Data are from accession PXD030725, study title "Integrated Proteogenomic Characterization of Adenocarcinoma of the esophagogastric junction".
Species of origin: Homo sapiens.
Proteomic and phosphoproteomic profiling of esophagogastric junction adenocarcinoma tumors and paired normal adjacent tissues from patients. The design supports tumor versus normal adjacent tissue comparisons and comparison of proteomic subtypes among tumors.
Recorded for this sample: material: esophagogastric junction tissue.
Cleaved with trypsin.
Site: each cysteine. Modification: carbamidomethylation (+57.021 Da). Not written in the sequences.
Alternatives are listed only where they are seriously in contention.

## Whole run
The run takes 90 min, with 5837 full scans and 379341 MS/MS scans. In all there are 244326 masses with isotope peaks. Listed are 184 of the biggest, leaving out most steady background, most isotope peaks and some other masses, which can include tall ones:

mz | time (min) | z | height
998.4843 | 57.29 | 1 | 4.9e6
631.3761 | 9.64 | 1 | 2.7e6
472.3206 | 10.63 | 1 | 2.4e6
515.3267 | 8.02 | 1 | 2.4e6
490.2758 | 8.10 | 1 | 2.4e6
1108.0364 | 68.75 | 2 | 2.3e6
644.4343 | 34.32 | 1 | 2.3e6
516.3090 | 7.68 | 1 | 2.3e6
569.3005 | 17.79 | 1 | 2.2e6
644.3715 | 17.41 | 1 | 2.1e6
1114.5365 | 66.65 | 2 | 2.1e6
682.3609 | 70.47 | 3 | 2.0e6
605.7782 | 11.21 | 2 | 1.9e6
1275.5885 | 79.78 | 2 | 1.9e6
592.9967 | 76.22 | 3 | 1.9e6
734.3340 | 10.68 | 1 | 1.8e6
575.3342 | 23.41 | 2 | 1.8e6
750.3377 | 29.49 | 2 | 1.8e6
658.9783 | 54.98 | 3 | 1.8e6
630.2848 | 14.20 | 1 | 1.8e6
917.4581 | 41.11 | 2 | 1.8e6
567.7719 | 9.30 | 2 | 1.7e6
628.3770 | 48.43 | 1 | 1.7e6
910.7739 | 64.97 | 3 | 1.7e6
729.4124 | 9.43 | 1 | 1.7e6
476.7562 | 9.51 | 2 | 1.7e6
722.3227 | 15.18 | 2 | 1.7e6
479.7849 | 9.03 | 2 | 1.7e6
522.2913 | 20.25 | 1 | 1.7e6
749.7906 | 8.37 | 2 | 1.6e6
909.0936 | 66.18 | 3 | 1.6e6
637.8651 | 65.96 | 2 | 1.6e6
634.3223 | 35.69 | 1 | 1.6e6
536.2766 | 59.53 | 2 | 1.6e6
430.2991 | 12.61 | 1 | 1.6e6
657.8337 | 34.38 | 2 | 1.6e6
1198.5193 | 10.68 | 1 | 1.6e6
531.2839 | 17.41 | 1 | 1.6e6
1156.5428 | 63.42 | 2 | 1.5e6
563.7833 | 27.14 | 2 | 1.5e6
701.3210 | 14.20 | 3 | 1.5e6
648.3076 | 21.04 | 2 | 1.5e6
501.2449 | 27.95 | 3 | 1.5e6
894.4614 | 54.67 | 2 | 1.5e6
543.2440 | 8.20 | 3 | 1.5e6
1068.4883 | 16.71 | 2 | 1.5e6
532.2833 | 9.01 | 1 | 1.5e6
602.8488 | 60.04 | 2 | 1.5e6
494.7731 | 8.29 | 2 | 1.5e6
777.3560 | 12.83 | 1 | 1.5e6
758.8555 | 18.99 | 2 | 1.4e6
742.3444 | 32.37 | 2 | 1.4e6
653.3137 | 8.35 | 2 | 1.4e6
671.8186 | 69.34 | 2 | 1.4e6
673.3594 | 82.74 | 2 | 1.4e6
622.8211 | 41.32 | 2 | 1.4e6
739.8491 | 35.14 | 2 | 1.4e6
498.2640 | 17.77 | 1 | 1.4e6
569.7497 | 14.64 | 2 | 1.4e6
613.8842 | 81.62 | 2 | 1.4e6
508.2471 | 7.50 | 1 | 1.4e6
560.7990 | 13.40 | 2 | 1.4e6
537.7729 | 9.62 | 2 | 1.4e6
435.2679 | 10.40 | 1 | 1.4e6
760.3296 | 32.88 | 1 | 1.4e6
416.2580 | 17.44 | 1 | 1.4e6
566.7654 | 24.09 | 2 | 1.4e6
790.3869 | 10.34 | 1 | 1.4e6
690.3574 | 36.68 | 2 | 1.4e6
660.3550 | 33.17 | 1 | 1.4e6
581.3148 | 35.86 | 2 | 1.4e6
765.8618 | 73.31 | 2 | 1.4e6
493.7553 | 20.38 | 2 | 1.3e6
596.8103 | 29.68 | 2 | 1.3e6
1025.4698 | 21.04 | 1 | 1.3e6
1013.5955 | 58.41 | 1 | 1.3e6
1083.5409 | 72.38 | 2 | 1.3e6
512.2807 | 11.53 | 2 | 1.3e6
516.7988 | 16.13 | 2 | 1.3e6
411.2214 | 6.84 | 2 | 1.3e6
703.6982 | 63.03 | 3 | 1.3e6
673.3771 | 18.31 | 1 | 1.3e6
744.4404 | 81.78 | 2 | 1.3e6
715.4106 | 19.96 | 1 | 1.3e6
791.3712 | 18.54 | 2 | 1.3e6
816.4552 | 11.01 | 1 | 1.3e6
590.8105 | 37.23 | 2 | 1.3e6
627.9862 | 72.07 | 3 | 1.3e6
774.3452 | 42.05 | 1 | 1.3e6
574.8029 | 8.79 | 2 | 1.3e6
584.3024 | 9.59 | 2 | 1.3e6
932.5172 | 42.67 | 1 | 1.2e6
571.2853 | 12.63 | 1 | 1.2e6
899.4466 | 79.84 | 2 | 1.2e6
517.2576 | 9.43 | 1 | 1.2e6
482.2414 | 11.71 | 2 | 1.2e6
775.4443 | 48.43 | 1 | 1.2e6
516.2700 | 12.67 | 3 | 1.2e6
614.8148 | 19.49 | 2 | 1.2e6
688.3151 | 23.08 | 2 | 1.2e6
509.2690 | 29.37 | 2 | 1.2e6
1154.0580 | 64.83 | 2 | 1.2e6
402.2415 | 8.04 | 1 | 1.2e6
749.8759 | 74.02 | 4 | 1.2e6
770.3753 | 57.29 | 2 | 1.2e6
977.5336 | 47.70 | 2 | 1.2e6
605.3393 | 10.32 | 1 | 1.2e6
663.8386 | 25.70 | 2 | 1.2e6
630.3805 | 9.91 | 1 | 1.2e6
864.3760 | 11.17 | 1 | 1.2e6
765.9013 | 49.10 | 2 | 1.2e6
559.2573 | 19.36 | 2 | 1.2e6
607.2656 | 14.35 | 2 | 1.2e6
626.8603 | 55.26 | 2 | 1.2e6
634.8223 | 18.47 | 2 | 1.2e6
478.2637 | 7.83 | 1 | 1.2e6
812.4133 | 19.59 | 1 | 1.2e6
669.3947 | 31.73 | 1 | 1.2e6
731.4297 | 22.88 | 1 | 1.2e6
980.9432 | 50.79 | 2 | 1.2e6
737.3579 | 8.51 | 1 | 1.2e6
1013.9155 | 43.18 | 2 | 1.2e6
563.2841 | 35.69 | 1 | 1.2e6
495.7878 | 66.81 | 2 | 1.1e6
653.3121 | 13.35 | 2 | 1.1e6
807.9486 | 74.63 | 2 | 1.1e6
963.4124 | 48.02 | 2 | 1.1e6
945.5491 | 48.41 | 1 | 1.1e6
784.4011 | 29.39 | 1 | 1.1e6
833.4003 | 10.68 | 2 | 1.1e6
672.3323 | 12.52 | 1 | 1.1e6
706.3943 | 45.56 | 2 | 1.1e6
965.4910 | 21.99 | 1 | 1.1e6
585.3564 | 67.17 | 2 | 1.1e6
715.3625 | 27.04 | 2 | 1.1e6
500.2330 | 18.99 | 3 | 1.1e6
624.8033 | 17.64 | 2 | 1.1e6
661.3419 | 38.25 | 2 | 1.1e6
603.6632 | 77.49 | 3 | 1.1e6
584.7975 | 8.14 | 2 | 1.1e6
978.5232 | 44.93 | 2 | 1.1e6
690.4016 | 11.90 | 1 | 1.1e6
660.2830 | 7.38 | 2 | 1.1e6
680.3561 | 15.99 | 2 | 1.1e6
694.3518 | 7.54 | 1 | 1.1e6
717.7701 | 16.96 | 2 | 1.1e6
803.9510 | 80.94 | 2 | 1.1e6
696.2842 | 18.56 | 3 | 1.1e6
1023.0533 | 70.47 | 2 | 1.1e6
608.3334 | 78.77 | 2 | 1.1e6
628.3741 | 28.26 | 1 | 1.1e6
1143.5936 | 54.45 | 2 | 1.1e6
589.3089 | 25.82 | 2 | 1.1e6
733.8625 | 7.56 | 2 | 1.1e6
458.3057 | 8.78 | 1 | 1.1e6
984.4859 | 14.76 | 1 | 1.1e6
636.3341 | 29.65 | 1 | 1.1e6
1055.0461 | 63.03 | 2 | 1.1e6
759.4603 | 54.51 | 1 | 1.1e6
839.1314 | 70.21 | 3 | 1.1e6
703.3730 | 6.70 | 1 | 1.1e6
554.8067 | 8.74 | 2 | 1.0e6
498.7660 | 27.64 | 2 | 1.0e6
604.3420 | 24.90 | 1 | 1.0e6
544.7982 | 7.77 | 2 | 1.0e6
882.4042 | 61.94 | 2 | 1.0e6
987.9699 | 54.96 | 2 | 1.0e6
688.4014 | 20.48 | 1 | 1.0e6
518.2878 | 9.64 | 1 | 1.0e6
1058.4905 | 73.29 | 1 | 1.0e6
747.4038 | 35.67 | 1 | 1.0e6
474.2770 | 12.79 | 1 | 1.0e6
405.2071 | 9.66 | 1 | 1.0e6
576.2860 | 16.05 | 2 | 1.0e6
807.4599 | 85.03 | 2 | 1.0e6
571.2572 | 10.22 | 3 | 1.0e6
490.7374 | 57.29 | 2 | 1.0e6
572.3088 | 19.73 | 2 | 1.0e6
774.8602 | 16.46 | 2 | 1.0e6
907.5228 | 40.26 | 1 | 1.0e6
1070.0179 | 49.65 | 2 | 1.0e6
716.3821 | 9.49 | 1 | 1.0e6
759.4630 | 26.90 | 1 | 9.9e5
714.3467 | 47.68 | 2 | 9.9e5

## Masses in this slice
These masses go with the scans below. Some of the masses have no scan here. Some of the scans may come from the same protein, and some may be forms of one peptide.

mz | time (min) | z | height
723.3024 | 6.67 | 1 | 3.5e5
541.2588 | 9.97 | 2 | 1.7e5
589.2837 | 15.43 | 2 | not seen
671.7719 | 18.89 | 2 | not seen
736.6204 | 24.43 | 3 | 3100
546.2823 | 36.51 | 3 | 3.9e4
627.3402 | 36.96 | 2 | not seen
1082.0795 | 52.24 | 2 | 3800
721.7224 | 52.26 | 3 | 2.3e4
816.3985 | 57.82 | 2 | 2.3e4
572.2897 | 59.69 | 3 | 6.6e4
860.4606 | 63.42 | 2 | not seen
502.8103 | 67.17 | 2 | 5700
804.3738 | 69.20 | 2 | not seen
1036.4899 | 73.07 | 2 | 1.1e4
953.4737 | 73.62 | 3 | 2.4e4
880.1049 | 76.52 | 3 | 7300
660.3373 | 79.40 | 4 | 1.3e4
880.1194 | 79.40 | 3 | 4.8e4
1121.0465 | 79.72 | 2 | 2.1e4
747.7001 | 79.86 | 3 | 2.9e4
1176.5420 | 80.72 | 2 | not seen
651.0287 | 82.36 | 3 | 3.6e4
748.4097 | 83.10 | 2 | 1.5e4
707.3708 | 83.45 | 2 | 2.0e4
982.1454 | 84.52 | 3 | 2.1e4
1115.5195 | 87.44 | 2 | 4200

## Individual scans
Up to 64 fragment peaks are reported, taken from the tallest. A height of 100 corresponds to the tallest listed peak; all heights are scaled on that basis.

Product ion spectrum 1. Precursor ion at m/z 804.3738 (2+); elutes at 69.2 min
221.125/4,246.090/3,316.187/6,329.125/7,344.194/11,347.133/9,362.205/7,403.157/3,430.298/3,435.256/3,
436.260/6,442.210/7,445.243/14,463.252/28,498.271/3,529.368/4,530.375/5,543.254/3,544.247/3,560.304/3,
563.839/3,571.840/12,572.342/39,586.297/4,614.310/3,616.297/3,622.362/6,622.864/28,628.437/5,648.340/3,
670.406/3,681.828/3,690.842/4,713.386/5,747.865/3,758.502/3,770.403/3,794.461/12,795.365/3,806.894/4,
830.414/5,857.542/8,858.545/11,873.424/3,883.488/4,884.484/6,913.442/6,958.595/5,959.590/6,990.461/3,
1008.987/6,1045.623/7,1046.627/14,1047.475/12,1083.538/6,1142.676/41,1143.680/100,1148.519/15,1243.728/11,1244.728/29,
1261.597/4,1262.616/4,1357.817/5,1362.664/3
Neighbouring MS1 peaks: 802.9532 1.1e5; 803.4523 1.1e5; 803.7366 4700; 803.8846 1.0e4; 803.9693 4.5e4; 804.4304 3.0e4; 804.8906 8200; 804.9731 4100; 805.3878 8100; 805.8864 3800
First choice: NMTITGCMLTFYR
Reliability: probable
Fragment matches:
246.090	b2
329.125	b3-H2O
347.133	b3
442.210	b4-H2O
543.254	b5-H2O
544.247	b5-NH3
586.297	y4
681.828	y11²⁺
795.365	prec-H2O²⁺
830.414	y6
990.461	y7
1047.475	y8
1148.519	y9
1261.597	y10
1362.664	y11

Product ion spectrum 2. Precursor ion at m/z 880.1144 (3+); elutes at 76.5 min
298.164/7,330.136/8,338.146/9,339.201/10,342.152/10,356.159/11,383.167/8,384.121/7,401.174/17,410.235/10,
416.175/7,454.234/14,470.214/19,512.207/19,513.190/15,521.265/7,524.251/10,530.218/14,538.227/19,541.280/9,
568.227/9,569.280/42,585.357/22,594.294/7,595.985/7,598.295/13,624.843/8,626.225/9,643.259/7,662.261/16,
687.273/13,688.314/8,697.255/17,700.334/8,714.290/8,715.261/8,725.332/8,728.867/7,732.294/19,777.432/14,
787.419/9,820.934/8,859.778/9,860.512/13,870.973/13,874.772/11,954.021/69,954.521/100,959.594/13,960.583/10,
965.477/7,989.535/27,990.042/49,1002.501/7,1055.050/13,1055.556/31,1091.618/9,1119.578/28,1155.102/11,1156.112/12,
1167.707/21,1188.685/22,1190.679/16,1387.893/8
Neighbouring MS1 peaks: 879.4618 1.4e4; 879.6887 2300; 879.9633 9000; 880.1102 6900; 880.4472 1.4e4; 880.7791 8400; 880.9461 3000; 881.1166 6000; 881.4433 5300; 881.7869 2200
First choice: GGTNAEMAPQIDYTVMVFKPIVEK
Reliability: probable
Fragment matches:
330.136	b4
339.201	int PQI
383.167	b5-H2O
401.174	b5
410.235	int APQI
416.175	int TNAE
512.207	b6-H2O
513.190	b6-NH3
530.218	b6
585.357	y5
643.259	b7-H2O
714.290	b8-H2O
715.261	b8-NH3
732.294	b8
860.512	y7
954.021	y16²⁺
954.521	y16²⁺ 13C
959.594	y8
989.535	y17²⁺
990.042	y17²⁺ 13C
1055.050	y18²⁺
1055.556	y18²⁺ 13C
1119.578	y19²⁺
1155.102	y20²⁺

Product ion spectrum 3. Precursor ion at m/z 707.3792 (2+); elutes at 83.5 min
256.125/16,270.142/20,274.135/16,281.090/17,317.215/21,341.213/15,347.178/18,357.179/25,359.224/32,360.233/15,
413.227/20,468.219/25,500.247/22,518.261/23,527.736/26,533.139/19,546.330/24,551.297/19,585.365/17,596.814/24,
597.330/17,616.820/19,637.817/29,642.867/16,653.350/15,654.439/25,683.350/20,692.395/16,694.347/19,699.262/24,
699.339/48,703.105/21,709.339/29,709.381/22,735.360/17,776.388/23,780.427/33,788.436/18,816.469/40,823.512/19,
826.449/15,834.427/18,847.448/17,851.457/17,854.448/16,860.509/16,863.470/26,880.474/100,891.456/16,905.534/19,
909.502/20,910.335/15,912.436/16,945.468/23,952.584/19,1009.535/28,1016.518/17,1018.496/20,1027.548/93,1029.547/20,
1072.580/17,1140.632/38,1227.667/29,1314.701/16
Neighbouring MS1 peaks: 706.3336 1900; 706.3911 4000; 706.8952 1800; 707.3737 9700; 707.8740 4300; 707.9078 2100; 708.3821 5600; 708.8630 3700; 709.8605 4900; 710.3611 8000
First choice: VSSIFTSFLDGLK
Reliability: secure
Fragment matches:
256.125	b3-H2O
274.135	b3
317.215	y3
692.395	y6
880.474	y8
1009.535	y9-H2O
1027.548	y9
1140.632	y10
1227.667	y11
1314.701	y12

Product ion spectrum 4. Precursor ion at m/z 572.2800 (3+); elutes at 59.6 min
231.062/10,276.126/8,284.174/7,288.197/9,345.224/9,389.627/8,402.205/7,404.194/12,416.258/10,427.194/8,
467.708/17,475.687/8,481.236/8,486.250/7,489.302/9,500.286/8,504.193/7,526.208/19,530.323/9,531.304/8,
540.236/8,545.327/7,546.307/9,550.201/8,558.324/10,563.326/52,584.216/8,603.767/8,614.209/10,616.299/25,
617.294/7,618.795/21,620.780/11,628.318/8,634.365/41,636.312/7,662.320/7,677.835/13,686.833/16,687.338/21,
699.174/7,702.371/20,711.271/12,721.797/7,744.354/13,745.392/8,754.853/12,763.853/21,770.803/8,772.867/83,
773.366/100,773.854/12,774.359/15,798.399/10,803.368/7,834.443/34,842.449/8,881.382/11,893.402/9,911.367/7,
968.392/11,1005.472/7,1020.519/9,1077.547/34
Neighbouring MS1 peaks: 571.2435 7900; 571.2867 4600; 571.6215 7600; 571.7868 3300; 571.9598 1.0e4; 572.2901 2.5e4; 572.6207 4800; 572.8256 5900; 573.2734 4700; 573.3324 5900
First choice: GLGDTGHGWAEAFAGIR
Reliability: secure
Fragment matches:
288.197	y2
345.224	y3
416.258	y4
467.708	b10-H2O²⁺
546.307	y5-NH3
563.326	y5
634.365	y6
636.312	y12²⁺
677.835	y13-H2O²⁺
686.833	y13²⁺
687.338	y13²⁺ 13C
744.354	y14²⁺
745.392	y7-H2O
763.853	y15-H2O²⁺
772.867	y15²⁺
773.366	y15²⁺ 13C
834.443	y8
881.382	b9
1020.519	y9
1077.547	y10

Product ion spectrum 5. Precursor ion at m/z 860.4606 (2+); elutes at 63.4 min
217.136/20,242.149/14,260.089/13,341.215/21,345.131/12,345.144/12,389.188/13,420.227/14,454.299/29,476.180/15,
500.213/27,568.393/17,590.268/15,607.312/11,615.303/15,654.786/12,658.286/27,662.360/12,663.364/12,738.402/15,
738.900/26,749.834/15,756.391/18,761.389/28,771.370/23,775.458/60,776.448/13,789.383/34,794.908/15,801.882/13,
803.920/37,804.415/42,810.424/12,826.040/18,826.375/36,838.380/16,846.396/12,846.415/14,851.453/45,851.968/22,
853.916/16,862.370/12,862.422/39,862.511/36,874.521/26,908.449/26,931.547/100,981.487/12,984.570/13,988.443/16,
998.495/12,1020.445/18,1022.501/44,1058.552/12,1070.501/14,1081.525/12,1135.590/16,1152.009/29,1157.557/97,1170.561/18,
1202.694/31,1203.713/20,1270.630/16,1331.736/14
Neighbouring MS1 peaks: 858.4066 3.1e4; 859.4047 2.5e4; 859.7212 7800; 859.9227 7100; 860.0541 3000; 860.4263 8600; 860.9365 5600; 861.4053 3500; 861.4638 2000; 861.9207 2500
First choice: IMGSEGTLGVITEATIK
Reliability: secure
Fragment matches:
217.136	a2
389.188	b4
500.213	b5-H2O
658.286	b7-H2O
662.360	y6
738.402	y15²⁺
738.900	y15²⁺ 13C
761.389	a8
771.370	b8-H2O
775.458	y7
789.383	b8
794.908	y16-H2O²⁺
803.920	y16²⁺
804.415	y16²⁺ 13C
846.396	b9
851.453	prec-H2O²⁺
874.521	y8
931.547	y9
1058.552	b11
1202.694	y12
1270.630	b13-H2O
1331.736	y13

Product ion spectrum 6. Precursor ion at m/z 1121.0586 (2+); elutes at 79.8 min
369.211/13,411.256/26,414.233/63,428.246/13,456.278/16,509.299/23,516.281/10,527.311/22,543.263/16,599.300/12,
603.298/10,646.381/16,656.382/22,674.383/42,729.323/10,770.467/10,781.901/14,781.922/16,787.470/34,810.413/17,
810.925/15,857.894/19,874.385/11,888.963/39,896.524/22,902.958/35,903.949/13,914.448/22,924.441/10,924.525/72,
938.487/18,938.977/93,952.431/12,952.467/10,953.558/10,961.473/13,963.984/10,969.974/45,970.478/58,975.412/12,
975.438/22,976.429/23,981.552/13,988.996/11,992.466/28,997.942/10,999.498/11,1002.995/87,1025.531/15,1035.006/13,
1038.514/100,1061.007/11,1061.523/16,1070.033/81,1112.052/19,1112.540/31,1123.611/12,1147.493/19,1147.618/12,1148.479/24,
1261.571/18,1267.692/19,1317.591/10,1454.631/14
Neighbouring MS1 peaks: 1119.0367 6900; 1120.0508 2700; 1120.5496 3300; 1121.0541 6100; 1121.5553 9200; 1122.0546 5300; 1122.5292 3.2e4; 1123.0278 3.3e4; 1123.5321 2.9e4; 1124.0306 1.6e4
First choice: ATAAVIFLHGLGDTGHGWAEAF
Reliability: secure
Fragment matches:
414.233	b5
509.299	b6-H2O
527.311	b6
656.382	b7-H2O
674.383	b7
787.470	b8
857.894	y16²⁺
874.385	y8
902.958	b18²⁺
914.448	y17²⁺
924.525	b9
938.487	b19²⁺
953.558	a10
963.984	y18²⁺
975.438	y9
981.552	b10
999.498	y19²⁺
1002.995	b20²⁺
1035.006	y20²⁺
1038.514	b21²⁺
1112.052	prec-H2O²⁺
1112.540	prec-NH3²⁺
1147.493	y11
1317.591	y13
1454.631	y14

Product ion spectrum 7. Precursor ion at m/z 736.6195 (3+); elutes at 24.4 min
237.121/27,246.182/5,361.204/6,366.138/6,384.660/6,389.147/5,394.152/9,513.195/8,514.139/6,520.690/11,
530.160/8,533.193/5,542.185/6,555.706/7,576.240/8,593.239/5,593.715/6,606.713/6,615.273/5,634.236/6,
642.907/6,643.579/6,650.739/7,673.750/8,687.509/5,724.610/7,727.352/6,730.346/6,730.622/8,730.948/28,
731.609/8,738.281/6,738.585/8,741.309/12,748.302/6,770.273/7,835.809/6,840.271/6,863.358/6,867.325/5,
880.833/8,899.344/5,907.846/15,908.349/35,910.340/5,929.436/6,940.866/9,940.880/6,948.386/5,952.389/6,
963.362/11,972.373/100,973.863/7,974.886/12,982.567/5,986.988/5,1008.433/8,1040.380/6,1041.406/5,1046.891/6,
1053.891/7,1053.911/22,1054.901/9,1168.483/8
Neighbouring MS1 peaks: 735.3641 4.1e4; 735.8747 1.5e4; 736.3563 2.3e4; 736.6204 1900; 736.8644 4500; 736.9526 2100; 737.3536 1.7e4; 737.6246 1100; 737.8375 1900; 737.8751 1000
First choice: TYEGMM[+15.9949]HSSCQQEMMDVK
Reliability: uncertain
Other candidates: TYEGM[+15.9949]MHSSCQQEMMDVK (uncertain)
The site of the modification is ambiguous.
Fragment matches (best match):
237.121	a2
246.182	y2
361.204	y3
389.147	int QEM
520.690	b9²⁺
576.240	y9-NH3²⁺
730.622	prec-H2O³⁺
730.948	prec-NH3³⁺
863.358	y7-NH3
899.344	y15-NH3²⁺
907.846	y15²⁺
963.362	y16-H2O²⁺
972.373	y16²⁺
1008.433	y8
1040.380	b9
1053.911	y17²⁺
1168.483	y9

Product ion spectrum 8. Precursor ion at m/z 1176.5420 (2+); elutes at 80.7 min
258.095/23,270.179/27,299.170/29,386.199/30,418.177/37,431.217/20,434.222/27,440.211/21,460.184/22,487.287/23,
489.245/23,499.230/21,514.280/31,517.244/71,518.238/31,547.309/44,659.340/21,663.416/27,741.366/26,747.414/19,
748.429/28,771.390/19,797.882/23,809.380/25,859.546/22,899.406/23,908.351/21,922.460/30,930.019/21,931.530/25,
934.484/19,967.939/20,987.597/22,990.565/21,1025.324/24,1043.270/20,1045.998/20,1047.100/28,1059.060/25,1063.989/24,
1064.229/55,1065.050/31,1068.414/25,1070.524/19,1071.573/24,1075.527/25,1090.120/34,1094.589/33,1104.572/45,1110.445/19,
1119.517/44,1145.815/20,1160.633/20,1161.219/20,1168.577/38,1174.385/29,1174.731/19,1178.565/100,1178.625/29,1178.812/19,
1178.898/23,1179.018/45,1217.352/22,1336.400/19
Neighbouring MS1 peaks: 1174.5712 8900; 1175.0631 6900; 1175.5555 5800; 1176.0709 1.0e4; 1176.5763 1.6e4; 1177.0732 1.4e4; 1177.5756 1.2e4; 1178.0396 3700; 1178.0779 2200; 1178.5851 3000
First choice: MSAQVPMNMTITGCMLTFYR
Reliability: uncertain
Fragment matches:
418.177	b4
489.245	a5
499.230	b5-H2O
517.244	b5
967.939	y16²⁺

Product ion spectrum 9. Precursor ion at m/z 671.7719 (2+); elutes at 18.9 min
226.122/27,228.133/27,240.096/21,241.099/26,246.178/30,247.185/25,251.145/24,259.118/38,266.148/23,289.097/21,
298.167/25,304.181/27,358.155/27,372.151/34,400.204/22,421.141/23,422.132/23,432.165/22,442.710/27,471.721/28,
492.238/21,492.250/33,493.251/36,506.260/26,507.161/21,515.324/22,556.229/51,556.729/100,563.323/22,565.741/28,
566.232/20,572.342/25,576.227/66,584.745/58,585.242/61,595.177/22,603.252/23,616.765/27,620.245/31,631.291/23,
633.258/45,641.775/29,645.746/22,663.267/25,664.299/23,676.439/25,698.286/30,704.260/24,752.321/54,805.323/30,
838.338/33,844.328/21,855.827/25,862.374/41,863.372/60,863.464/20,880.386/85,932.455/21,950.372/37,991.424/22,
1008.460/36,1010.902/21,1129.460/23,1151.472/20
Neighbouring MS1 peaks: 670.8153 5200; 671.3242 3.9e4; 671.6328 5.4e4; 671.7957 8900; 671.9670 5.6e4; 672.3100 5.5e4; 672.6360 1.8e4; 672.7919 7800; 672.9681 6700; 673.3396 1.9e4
First choice: SSCQQEMMDVK
Reliability: secure
Fragment matches:
246.178	y2
492.250	y4
507.161	int EMMD
576.227	y9-NH3²⁺
584.745	y9²⁺
585.242	y9²⁺ 13C
663.267	prec-NH3²⁺
752.321	y6
862.374	y7-H2O
863.372	y7-NH3
880.386	y7
991.424	y8-NH3
1008.460	y8
1151.472	y9-NH3

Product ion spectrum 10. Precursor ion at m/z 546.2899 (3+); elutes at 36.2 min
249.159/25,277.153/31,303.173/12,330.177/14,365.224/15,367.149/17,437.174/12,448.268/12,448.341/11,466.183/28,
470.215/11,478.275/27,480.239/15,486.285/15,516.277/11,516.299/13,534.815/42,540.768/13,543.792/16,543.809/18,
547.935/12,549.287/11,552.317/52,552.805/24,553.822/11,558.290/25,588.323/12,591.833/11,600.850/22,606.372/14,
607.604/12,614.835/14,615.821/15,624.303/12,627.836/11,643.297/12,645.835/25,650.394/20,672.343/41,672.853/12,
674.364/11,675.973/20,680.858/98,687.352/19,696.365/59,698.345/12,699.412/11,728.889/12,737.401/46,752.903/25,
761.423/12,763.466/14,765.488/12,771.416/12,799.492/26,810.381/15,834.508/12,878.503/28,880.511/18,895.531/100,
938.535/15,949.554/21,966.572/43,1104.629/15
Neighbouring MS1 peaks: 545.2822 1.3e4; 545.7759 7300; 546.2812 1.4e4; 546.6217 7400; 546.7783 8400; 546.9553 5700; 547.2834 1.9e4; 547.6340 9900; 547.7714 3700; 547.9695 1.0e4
First choice: YICPHAPVRPVTLN
Reliability: secure
Fragment matches:
249.159	a2
277.153	b2
448.268	y8²⁺
466.183	int CPHA
543.809	y10-NH3²⁺
552.317	y10²⁺
591.833	y11-H2O²⁺
600.850	y11²⁺
645.835	b11²⁺
650.394	int PVRPVT
672.343	y12-NH3²⁺
680.858	y12²⁺
687.352	b12-H2O²⁺
696.365	b12²⁺
699.412	y6
728.889	y13-NH3²⁺
737.401	y13²⁺
752.903	b13²⁺
878.503	y8-NH3
895.531	y8
949.554	y9-NH3
966.572	y9

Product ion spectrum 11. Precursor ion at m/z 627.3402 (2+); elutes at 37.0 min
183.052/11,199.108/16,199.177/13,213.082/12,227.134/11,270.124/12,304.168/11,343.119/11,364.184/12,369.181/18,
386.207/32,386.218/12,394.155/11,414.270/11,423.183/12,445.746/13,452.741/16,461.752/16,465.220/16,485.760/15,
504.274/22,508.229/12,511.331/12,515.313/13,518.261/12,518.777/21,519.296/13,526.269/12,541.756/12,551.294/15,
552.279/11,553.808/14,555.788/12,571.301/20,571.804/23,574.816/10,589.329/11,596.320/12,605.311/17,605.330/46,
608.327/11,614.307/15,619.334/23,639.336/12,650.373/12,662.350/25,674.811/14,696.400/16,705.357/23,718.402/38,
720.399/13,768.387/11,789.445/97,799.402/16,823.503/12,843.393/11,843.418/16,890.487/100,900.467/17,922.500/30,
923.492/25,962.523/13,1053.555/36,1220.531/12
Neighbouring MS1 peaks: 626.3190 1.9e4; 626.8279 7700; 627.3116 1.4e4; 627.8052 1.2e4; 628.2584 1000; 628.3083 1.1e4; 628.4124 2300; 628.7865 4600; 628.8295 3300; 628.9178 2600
First choice: SLYTALTTQQK
Reliability: secure
Fragment matches:
364.184	b3
386.207	y3-NH3
386.218	y7-H2O²⁺
445.746	y8²⁺
504.274	y4
518.261	b5-H2O
574.816	y10-H2O²⁺
605.330	y5
718.402	y6
789.445	y7
890.487	y8
1053.555	y9

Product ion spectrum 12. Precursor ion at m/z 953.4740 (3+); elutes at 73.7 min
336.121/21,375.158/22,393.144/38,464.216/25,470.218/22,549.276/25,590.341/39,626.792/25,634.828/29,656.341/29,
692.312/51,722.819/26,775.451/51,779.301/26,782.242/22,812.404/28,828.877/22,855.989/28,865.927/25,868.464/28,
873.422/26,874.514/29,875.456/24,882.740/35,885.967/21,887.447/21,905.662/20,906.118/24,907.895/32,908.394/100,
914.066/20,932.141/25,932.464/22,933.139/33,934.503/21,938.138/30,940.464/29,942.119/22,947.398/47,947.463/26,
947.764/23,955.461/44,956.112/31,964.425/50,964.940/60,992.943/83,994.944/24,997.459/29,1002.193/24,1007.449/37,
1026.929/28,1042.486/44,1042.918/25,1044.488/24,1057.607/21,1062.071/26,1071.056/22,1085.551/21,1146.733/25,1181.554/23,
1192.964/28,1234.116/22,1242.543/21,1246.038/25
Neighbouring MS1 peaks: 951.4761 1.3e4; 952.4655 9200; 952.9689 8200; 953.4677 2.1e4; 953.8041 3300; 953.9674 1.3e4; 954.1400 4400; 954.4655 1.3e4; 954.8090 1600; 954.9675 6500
First choice: M[+15.9949]STGPDIHHFIMGSEGTLGVITEATIK
Reliability: probable
Fragment matches:
336.121	b3
393.144	b4
626.792	b11²⁺
692.312	b12²⁺
775.451	y7
828.877	b15²⁺
874.514	y8
875.456	y25³⁺
907.895	b17²⁺
932.141	prec-CH4SO³⁺
947.463	prec-H2O³⁺
964.425	b18²⁺
992.943	b19²⁺
1042.486	b20²⁺
1062.071	y20-H2O²⁺
1071.056	y20²⁺

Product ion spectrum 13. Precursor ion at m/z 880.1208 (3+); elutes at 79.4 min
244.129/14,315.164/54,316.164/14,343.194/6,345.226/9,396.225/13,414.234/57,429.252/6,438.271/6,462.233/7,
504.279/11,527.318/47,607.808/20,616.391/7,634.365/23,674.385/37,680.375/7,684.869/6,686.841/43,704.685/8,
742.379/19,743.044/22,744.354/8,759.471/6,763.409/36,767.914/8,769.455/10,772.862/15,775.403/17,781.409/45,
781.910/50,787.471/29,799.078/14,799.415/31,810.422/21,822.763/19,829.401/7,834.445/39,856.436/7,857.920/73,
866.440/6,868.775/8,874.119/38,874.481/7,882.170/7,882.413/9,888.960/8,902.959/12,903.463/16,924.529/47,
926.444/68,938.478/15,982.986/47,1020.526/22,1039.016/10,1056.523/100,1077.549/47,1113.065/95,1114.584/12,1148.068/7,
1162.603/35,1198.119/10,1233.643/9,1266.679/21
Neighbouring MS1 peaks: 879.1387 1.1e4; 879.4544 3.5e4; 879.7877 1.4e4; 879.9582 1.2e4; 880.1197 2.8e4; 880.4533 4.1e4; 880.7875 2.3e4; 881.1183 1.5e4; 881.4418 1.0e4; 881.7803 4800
Against scan 6, the neutral mass is about 397.24 Da heavier. Recurring here: that scan's b5, b6, b7, b8, b9, b18²⁺ and b19²⁺. Shifted by that mass, divided by the ion's charge: scan 6's y16²⁺ to 1056.523 (y20²⁺ here), y17²⁺ to 1113.065 (y21²⁺ here), y18²⁺ to 1162.603 (y22²⁺ here), y19²⁺ to 1198.119 (y23²⁺ here), y20²⁺ to 1233.643 (y24²⁺ here).
First choice: ATAAVIFLHGLGDTGHGWAEAFAGIR
Reliability: secure
Fragment matches:
244.129	b3
315.164	b4
345.226	y3
396.225	b5-H2O
414.234	b5
527.318	b6
607.808	y11²⁺
634.365	y6
674.385	b7
686.841	y13²⁺
744.354	y14²⁺
759.471	a8
763.409	y7
769.455	b8-H2O
772.862	y15²⁺
781.409	b16²⁺
781.910	b16²⁺ 13C
787.471	b8
799.078	y23³⁺
799.415	y23³⁺ 13C
822.763	y24³⁺
829.401	y16²⁺
834.445	y8
856.436	y25³⁺
857.920	y17²⁺
874.119	prec-H2O³⁺
902.959	b18²⁺
903.463	b18²⁺ 13C
924.529	b9
926.444	y18²⁺
938.478	b19²⁺
982.986	y19²⁺
1020.526	y9
1056.523	y20²⁺
1077.549	y10
1113.065	y21²⁺
1162.603	y22²⁺
1198.119	y23²⁺
1233.643	y24²⁺
1266.679	b13

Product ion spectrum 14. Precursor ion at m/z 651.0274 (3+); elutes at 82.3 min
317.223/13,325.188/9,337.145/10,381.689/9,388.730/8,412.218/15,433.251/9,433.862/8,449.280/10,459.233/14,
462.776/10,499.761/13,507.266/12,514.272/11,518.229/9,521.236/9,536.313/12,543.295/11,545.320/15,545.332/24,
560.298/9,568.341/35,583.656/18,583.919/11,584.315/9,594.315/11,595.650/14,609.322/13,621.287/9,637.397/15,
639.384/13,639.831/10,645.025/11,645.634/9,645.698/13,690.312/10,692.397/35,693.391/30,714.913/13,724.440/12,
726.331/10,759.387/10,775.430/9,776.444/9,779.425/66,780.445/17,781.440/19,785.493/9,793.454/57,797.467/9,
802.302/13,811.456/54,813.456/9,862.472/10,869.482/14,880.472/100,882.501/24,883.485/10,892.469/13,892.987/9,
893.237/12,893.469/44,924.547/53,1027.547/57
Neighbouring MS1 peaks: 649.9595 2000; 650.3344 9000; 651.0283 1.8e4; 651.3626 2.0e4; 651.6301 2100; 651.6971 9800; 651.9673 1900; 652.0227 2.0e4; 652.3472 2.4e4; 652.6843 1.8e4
Compared with scan 3, the neutral mass is about 537.32 Da heavier. Recurring here: that scan's y3, y6, y8 and y9. Shifted by that mass: scan 3's b3 to 811.456 (b8 here).
First choice: ALKPQVSSIFTSFLDGLK
Reliability: secure
Fragment matches:
317.223	y3
325.188	int PQV
412.218	int PQVS
462.776	b9²⁺
514.272	y9²⁺
536.313	b10²⁺
545.332	y5
637.397	b6
645.025	prec-H2O³⁺
692.397	y6
724.440	b7
779.425	y7
793.454	b8-H2O
811.456	b8
862.472	y8-H2O
880.472	y8
924.547	b9
1027.547	y9

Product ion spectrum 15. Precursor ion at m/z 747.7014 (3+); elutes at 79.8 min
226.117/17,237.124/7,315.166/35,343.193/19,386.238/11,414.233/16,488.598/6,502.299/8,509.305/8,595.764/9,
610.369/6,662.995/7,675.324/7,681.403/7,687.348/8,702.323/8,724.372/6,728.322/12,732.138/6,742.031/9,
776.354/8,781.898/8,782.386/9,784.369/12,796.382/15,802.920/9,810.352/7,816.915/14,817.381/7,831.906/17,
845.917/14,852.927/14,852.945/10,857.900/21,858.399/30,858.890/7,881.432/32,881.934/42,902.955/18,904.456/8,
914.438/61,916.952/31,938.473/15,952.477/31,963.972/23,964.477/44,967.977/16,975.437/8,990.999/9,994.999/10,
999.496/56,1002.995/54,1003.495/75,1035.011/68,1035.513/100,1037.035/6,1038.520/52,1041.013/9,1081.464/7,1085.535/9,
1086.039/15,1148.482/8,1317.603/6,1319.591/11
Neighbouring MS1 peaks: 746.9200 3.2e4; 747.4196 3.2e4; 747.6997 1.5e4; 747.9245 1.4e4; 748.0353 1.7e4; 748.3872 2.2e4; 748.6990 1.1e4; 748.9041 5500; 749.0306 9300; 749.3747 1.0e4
Same neutral mass as scan 6, at another charge and at about the same time. Shared peaks include scan 6's b21²⁺, y9, y13, y16²⁺, y17²⁺, y18²⁺, y19²⁺ and y20²⁺.
First choice: ATAAVIFLHGLGDTGHGWAEAF
Reliability: secure
Fragment matches:
226.117	b3-H2O
237.124	y2
315.166	b4
386.238	a5
414.233	b5
509.305	b6-H2O
742.031	prec-NH3³⁺
784.369	y15²⁺
857.900	y16²⁺
858.399	y16²⁺ 13C
902.955	b18²⁺
914.438	y17²⁺
938.473	b19²⁺
963.972	y18²⁺
964.477	y18²⁺ 13C
975.437	y9
999.496	y19²⁺
1002.995	b20²⁺
1003.495	b20²⁺ 13C
1035.011	y20²⁺
1035.513	y20²⁺ 13C
1038.520	b21²⁺
1085.535	y21²⁺
1086.039	y21²⁺ 13C
1317.603	y13

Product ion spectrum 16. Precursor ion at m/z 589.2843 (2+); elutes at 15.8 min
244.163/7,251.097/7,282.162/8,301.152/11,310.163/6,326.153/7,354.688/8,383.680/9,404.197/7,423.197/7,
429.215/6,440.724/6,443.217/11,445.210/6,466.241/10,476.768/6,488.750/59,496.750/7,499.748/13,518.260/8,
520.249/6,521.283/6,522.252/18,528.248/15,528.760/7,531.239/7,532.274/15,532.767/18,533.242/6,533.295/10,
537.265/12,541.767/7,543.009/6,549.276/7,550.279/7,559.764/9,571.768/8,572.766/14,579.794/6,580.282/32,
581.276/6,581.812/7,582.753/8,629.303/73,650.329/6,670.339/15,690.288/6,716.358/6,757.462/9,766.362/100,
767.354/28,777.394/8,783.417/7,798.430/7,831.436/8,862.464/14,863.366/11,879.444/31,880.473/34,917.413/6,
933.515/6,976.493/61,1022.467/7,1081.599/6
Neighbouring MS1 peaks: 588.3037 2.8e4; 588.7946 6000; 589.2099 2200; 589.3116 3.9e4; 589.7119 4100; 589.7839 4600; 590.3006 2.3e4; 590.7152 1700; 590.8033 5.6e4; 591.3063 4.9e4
First choice: NSPLHYYQR
Reliability: secure
Fragment matches:
383.680	y5²⁺
466.241	y3
488.750	y7²⁺
521.283	a5
532.274	y8²⁺
549.276	b5
580.282	prec-H2O²⁺
629.303	y4
766.362	y5
879.444	y6
976.493	y7

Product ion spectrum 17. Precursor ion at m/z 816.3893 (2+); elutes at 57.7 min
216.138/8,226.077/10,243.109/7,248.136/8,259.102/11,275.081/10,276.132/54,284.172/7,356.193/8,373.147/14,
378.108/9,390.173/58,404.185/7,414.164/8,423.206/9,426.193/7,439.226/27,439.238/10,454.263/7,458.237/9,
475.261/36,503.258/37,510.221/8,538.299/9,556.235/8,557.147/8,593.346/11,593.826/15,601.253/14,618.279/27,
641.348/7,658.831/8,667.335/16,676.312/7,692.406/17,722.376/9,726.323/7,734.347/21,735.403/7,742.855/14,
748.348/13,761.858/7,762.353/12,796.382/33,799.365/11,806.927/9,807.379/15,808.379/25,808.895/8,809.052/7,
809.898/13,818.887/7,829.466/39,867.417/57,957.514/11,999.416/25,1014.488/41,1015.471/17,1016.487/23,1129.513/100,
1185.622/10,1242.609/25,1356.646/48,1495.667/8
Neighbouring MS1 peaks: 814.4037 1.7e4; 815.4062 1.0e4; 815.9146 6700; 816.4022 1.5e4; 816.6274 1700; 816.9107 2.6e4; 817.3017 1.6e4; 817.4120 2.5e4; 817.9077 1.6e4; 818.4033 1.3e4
First choice: FQNIDFAEEVYTR
Reliability: secure
Fragment matches:
243.109	int QN
248.136	a2
276.132	b2
356.193	int QNI
373.147	b3-NH3
390.173	b3
439.226	y3
475.261	a4
503.258	b4
538.299	y4
601.253	b5-NH3
618.279	b5
667.335	y5
734.347	y12-NH3²⁺
742.855	y12²⁺
796.382	y6
807.379	prec-H2O²⁺
867.417	y7
1014.488	y8
1129.513	y9
1242.609	y10
1356.646	y11

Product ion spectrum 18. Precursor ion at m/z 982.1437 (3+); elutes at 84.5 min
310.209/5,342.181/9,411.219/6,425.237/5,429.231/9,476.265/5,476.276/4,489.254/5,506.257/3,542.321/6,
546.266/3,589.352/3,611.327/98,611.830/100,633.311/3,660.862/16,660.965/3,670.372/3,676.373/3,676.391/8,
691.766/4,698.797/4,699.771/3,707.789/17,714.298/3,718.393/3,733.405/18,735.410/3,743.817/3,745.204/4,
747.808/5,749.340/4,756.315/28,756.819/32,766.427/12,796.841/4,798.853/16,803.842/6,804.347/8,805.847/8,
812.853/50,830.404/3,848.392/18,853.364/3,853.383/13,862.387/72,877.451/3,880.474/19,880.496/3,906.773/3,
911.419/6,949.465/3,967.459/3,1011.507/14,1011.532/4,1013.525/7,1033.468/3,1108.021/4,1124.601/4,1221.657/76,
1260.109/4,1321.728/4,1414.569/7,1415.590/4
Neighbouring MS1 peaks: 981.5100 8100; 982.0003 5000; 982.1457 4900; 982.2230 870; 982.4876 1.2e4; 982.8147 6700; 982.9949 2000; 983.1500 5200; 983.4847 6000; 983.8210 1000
First choice: DISILQCHGDCDPLVPLMFGSLTVEK
Reliability: secure
Fragment matches:
310.209	int PLV
342.181	int PLM
411.219	b4-H2O
425.237	int DPLV
429.231	b4
476.276	y4
489.254	int PLMF
506.257	y9²⁺
542.321	b5
589.352	y5
611.327	y11²⁺
611.830	y11²⁺ 13C
660.862	y12²⁺
670.372	b6
676.391	y6
707.789	b12²⁺
733.405	y7
747.808	b13-NH3²⁺
756.315	b13²⁺
756.819	b13²⁺ 13C
803.842	b14-H2O²⁺
804.347	b14-NH3²⁺
812.853	b14²⁺
830.404	b7
853.383	b15-H2O²⁺
862.387	b15²⁺
880.474	y8
949.465	b8-H2O
967.459	b8
1011.507	y9
1124.601	y10
1221.657	y11
1414.569	b12

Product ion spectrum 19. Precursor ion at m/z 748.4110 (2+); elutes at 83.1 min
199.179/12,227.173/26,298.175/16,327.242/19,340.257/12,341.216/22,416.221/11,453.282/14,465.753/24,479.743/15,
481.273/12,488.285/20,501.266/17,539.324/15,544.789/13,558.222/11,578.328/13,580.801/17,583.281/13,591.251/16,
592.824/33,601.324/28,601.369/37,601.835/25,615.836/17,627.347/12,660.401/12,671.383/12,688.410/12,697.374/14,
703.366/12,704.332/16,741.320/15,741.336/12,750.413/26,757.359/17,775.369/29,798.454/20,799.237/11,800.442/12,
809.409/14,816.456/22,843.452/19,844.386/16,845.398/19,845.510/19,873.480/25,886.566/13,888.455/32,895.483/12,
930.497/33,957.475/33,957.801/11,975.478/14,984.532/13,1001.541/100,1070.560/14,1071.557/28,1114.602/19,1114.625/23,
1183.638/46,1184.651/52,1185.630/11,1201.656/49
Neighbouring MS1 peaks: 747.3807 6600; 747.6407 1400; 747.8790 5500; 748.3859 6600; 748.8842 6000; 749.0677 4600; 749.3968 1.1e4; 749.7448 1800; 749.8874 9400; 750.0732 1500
First choice: IILGGFSQGGALSLY
Reliability: secure
Fragment matches:
199.179	a2
227.173	b2
340.257	b3
341.216	int ILGG
601.369	b6
660.401	a7
688.410	b7
798.454	b8-H2O
816.456	b8
873.480	b9
930.497	b10
1001.541	b11
1114.625	b12
1183.638	b13-H2O
1184.651	b13-H2O 13C
1201.656	b13

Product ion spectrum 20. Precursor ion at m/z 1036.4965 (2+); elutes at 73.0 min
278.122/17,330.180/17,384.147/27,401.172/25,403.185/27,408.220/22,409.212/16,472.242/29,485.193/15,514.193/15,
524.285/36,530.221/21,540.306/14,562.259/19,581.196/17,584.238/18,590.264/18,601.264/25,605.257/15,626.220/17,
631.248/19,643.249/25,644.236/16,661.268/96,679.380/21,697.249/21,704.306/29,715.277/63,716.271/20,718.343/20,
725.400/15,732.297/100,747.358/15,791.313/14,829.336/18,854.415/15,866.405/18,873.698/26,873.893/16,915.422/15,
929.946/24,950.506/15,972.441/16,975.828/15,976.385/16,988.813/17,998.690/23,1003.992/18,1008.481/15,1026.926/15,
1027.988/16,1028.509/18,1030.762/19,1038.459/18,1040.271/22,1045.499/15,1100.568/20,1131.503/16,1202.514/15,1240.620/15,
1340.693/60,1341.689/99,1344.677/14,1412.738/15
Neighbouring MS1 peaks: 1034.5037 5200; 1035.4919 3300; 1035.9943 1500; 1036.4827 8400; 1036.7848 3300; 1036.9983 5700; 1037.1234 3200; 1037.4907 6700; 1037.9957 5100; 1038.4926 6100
First choice: GGTNAEMAPQIDYTVMVFK
Reliability: uncertain
Fragment matches:
384.147	b5-NH3
401.172	b5
524.285	y4
530.221	b6
643.249	b7-H2O
644.236	b7-NH3
661.268	b7
704.306	a8
715.277	b8-NH3
718.343	int PQIDYT
732.297	b8
829.336	b9
1027.988	prec-NH3²⁺
1340.693	y11

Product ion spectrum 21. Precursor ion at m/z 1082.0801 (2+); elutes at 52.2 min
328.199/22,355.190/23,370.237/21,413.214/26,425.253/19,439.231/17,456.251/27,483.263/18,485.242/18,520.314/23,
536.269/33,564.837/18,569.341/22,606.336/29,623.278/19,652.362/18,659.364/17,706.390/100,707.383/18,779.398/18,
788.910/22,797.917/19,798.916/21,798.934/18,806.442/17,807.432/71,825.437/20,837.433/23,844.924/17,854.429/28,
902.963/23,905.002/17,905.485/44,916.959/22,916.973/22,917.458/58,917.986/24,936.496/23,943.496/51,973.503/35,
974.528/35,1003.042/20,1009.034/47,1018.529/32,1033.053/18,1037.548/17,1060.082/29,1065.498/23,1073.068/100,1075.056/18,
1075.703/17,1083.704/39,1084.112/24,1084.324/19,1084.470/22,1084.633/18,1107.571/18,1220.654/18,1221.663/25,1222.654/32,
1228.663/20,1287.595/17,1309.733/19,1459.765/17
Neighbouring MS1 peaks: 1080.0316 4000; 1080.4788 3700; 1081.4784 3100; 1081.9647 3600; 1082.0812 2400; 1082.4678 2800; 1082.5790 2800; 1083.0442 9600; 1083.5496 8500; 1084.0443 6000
First choice: TGPVTLHTQTAIHFAEQIAK
Reliability: secure
Fragment matches:
456.251	b5
606.336	y11-NH3²⁺
659.364	y6
706.390	b7
779.398	b15-H2O²⁺
788.910	y14-H2O²⁺
797.917	y14²⁺
806.442	y7
807.432	b8
905.002	y16²⁺
916.973	b17²⁺
943.496	y8
973.503	b18²⁺
1003.042	y18²⁺
1009.034	b19²⁺
1018.529	b10-H2O
1073.068	prec-H2O²⁺
1107.571	b11
1220.654	b12
1221.663	b12 13C
1228.663	y11

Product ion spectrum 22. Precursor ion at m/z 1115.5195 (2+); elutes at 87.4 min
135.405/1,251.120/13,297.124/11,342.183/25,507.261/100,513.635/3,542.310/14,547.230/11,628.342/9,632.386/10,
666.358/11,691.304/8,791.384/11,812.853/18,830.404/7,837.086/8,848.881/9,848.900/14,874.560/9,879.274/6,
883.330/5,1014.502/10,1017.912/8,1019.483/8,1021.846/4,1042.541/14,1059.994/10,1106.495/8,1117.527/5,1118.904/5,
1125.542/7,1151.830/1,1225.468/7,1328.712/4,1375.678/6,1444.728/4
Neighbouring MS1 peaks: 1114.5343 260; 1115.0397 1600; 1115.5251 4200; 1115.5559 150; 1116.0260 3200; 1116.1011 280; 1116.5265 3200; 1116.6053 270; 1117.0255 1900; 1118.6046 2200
Relative to scan 18, the neutral mass is about 714.38 Da lighter. Shared peaks include that scan's b5, b7 and b14²⁺. Moved by the same mass: that scan's y9 to 297.124 (y2 here), y11 to 507.261 (y4 here).
First choice: DISILQCHGDCDPLVPLMF
Reliability: favoured
Fragment matches:
297.124	y2
342.183	int PLM
507.261	y4
542.310	b5
812.853	b14²⁺
830.404	b7

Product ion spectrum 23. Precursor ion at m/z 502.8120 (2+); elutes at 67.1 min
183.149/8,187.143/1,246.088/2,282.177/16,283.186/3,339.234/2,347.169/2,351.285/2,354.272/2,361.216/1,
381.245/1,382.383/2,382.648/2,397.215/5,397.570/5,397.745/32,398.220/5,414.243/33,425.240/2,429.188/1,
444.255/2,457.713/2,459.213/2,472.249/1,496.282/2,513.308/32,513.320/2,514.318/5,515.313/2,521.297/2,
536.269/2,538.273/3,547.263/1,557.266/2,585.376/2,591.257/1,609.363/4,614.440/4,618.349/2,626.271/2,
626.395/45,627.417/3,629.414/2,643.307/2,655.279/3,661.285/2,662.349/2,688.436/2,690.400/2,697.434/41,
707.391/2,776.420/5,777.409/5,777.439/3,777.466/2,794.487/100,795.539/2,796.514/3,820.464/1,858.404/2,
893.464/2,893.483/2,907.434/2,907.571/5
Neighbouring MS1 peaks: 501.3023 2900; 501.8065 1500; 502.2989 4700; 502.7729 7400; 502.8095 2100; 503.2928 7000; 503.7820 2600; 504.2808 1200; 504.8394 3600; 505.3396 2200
First choice: PLPAIVPAAR
Reliability: secure
Fragment matches:
183.149	a2
381.245	int PAIV
397.215	y4-NH3
397.745	y8²⁺
414.243	y4
496.282	y5-NH3
609.363	y6-NH3
626.395	y6
688.436	b7
697.434	y7
777.466	y8-NH3
794.487	y8
907.571	y9

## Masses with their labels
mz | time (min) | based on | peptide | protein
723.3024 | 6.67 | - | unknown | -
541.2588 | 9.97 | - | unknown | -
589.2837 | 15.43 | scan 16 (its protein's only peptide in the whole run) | NSPLHYYQR | TMEM45B (rests on one peptide)
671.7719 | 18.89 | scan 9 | SSCQQEMMDVK | LYPLA1
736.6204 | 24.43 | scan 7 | TYEGMM[+15.9949]HSSCQQEMMDVK (site uncertain) | LYPLA1
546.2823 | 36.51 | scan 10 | YICPHAPVRPVTLN | LYPLA1
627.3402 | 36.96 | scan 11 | SLYTALTTQQK | LYPLA1
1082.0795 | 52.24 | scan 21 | TGPVTLHTQTAIHFAEQIAK | RTCA
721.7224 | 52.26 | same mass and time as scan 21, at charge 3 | TGPVTLHTQTAIHFAEQIAK | RTCA
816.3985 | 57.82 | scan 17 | FQNIDFAEEVYTR | GDA
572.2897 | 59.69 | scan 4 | GLGDTGHGWAEAFAGIR | LYPLA1
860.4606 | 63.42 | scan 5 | IMGSEGTLGVITEATIK | AGPS
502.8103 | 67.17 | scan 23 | PLPAIVPAAR | LYPLA1
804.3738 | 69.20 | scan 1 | NMTITGCMLTFYR | SFXN3
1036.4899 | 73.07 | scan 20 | GGTNAEMAPQIDYTVMVFK (only a guess) | RTCA, if the peptide is right
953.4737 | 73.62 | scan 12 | M[+15.9949]STGPDIHHFIMGSEGTLGVITEATIK | AGPS
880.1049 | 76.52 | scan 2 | GGTNAEMAPQIDYTVMVFKPIVEK | RTCA
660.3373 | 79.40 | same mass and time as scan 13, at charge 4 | ATAAVIFLHGLGDTGHGWAEAFAGIR | LYPLA1
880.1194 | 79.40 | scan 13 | ATAAVIFLHGLGDTGHGWAEAFAGIR | LYPLA1
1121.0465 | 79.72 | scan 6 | ATAAVIFLHGLGDTGHGWAEAF | LYPLA1
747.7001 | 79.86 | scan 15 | ATAAVIFLHGLGDTGHGWAEAF | LYPLA1
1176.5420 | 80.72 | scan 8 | MSAQVPMNMTITGCMLTFYR (uncertain) | SFXN3, if the peptide is right
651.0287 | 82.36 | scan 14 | ALKPQVSSIFTSFLDGLK | AGPS
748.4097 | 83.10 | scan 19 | IILGGFSQGGALSLY | LYPLA1
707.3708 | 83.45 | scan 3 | VSSIFTSFLDGLK | AGPS
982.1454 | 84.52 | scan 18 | DISILQCHGDCDPLVPLMFGSLTVEK | LYPLA1
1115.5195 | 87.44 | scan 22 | DISILQCHGDCDPLVPLMF (uncertain) | LYPLA1, if the peptide is right

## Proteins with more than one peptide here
- Scans 2 and 21: 2 peptides of RNA 3'-terminal phosphate cyclase (RTCA, O00442). These scans cover residues 123-146 and 314-333 of its 366 residues. Scan 20 may belong here too.
- Scans 3, 5, 12 and 14: 4 peptides of Alkyldihydroxyacetonephosphate synthase, peroxisomal (AGPS, O00116). These scans cover residues 354-380 and 431-448 of its 658 residues.
- Scans 4, 6, 7, 9, 10, 11, 13, 15, 18, 19 and 23: 10 peptides of Acyl-protein thioesterase 1 (LYPLA1, O75608). These scans cover residues 9-18, 20-45, 51-64, 113-135, 163-188 and 202-219 of its 230 residues. Scan 22 may belong here too.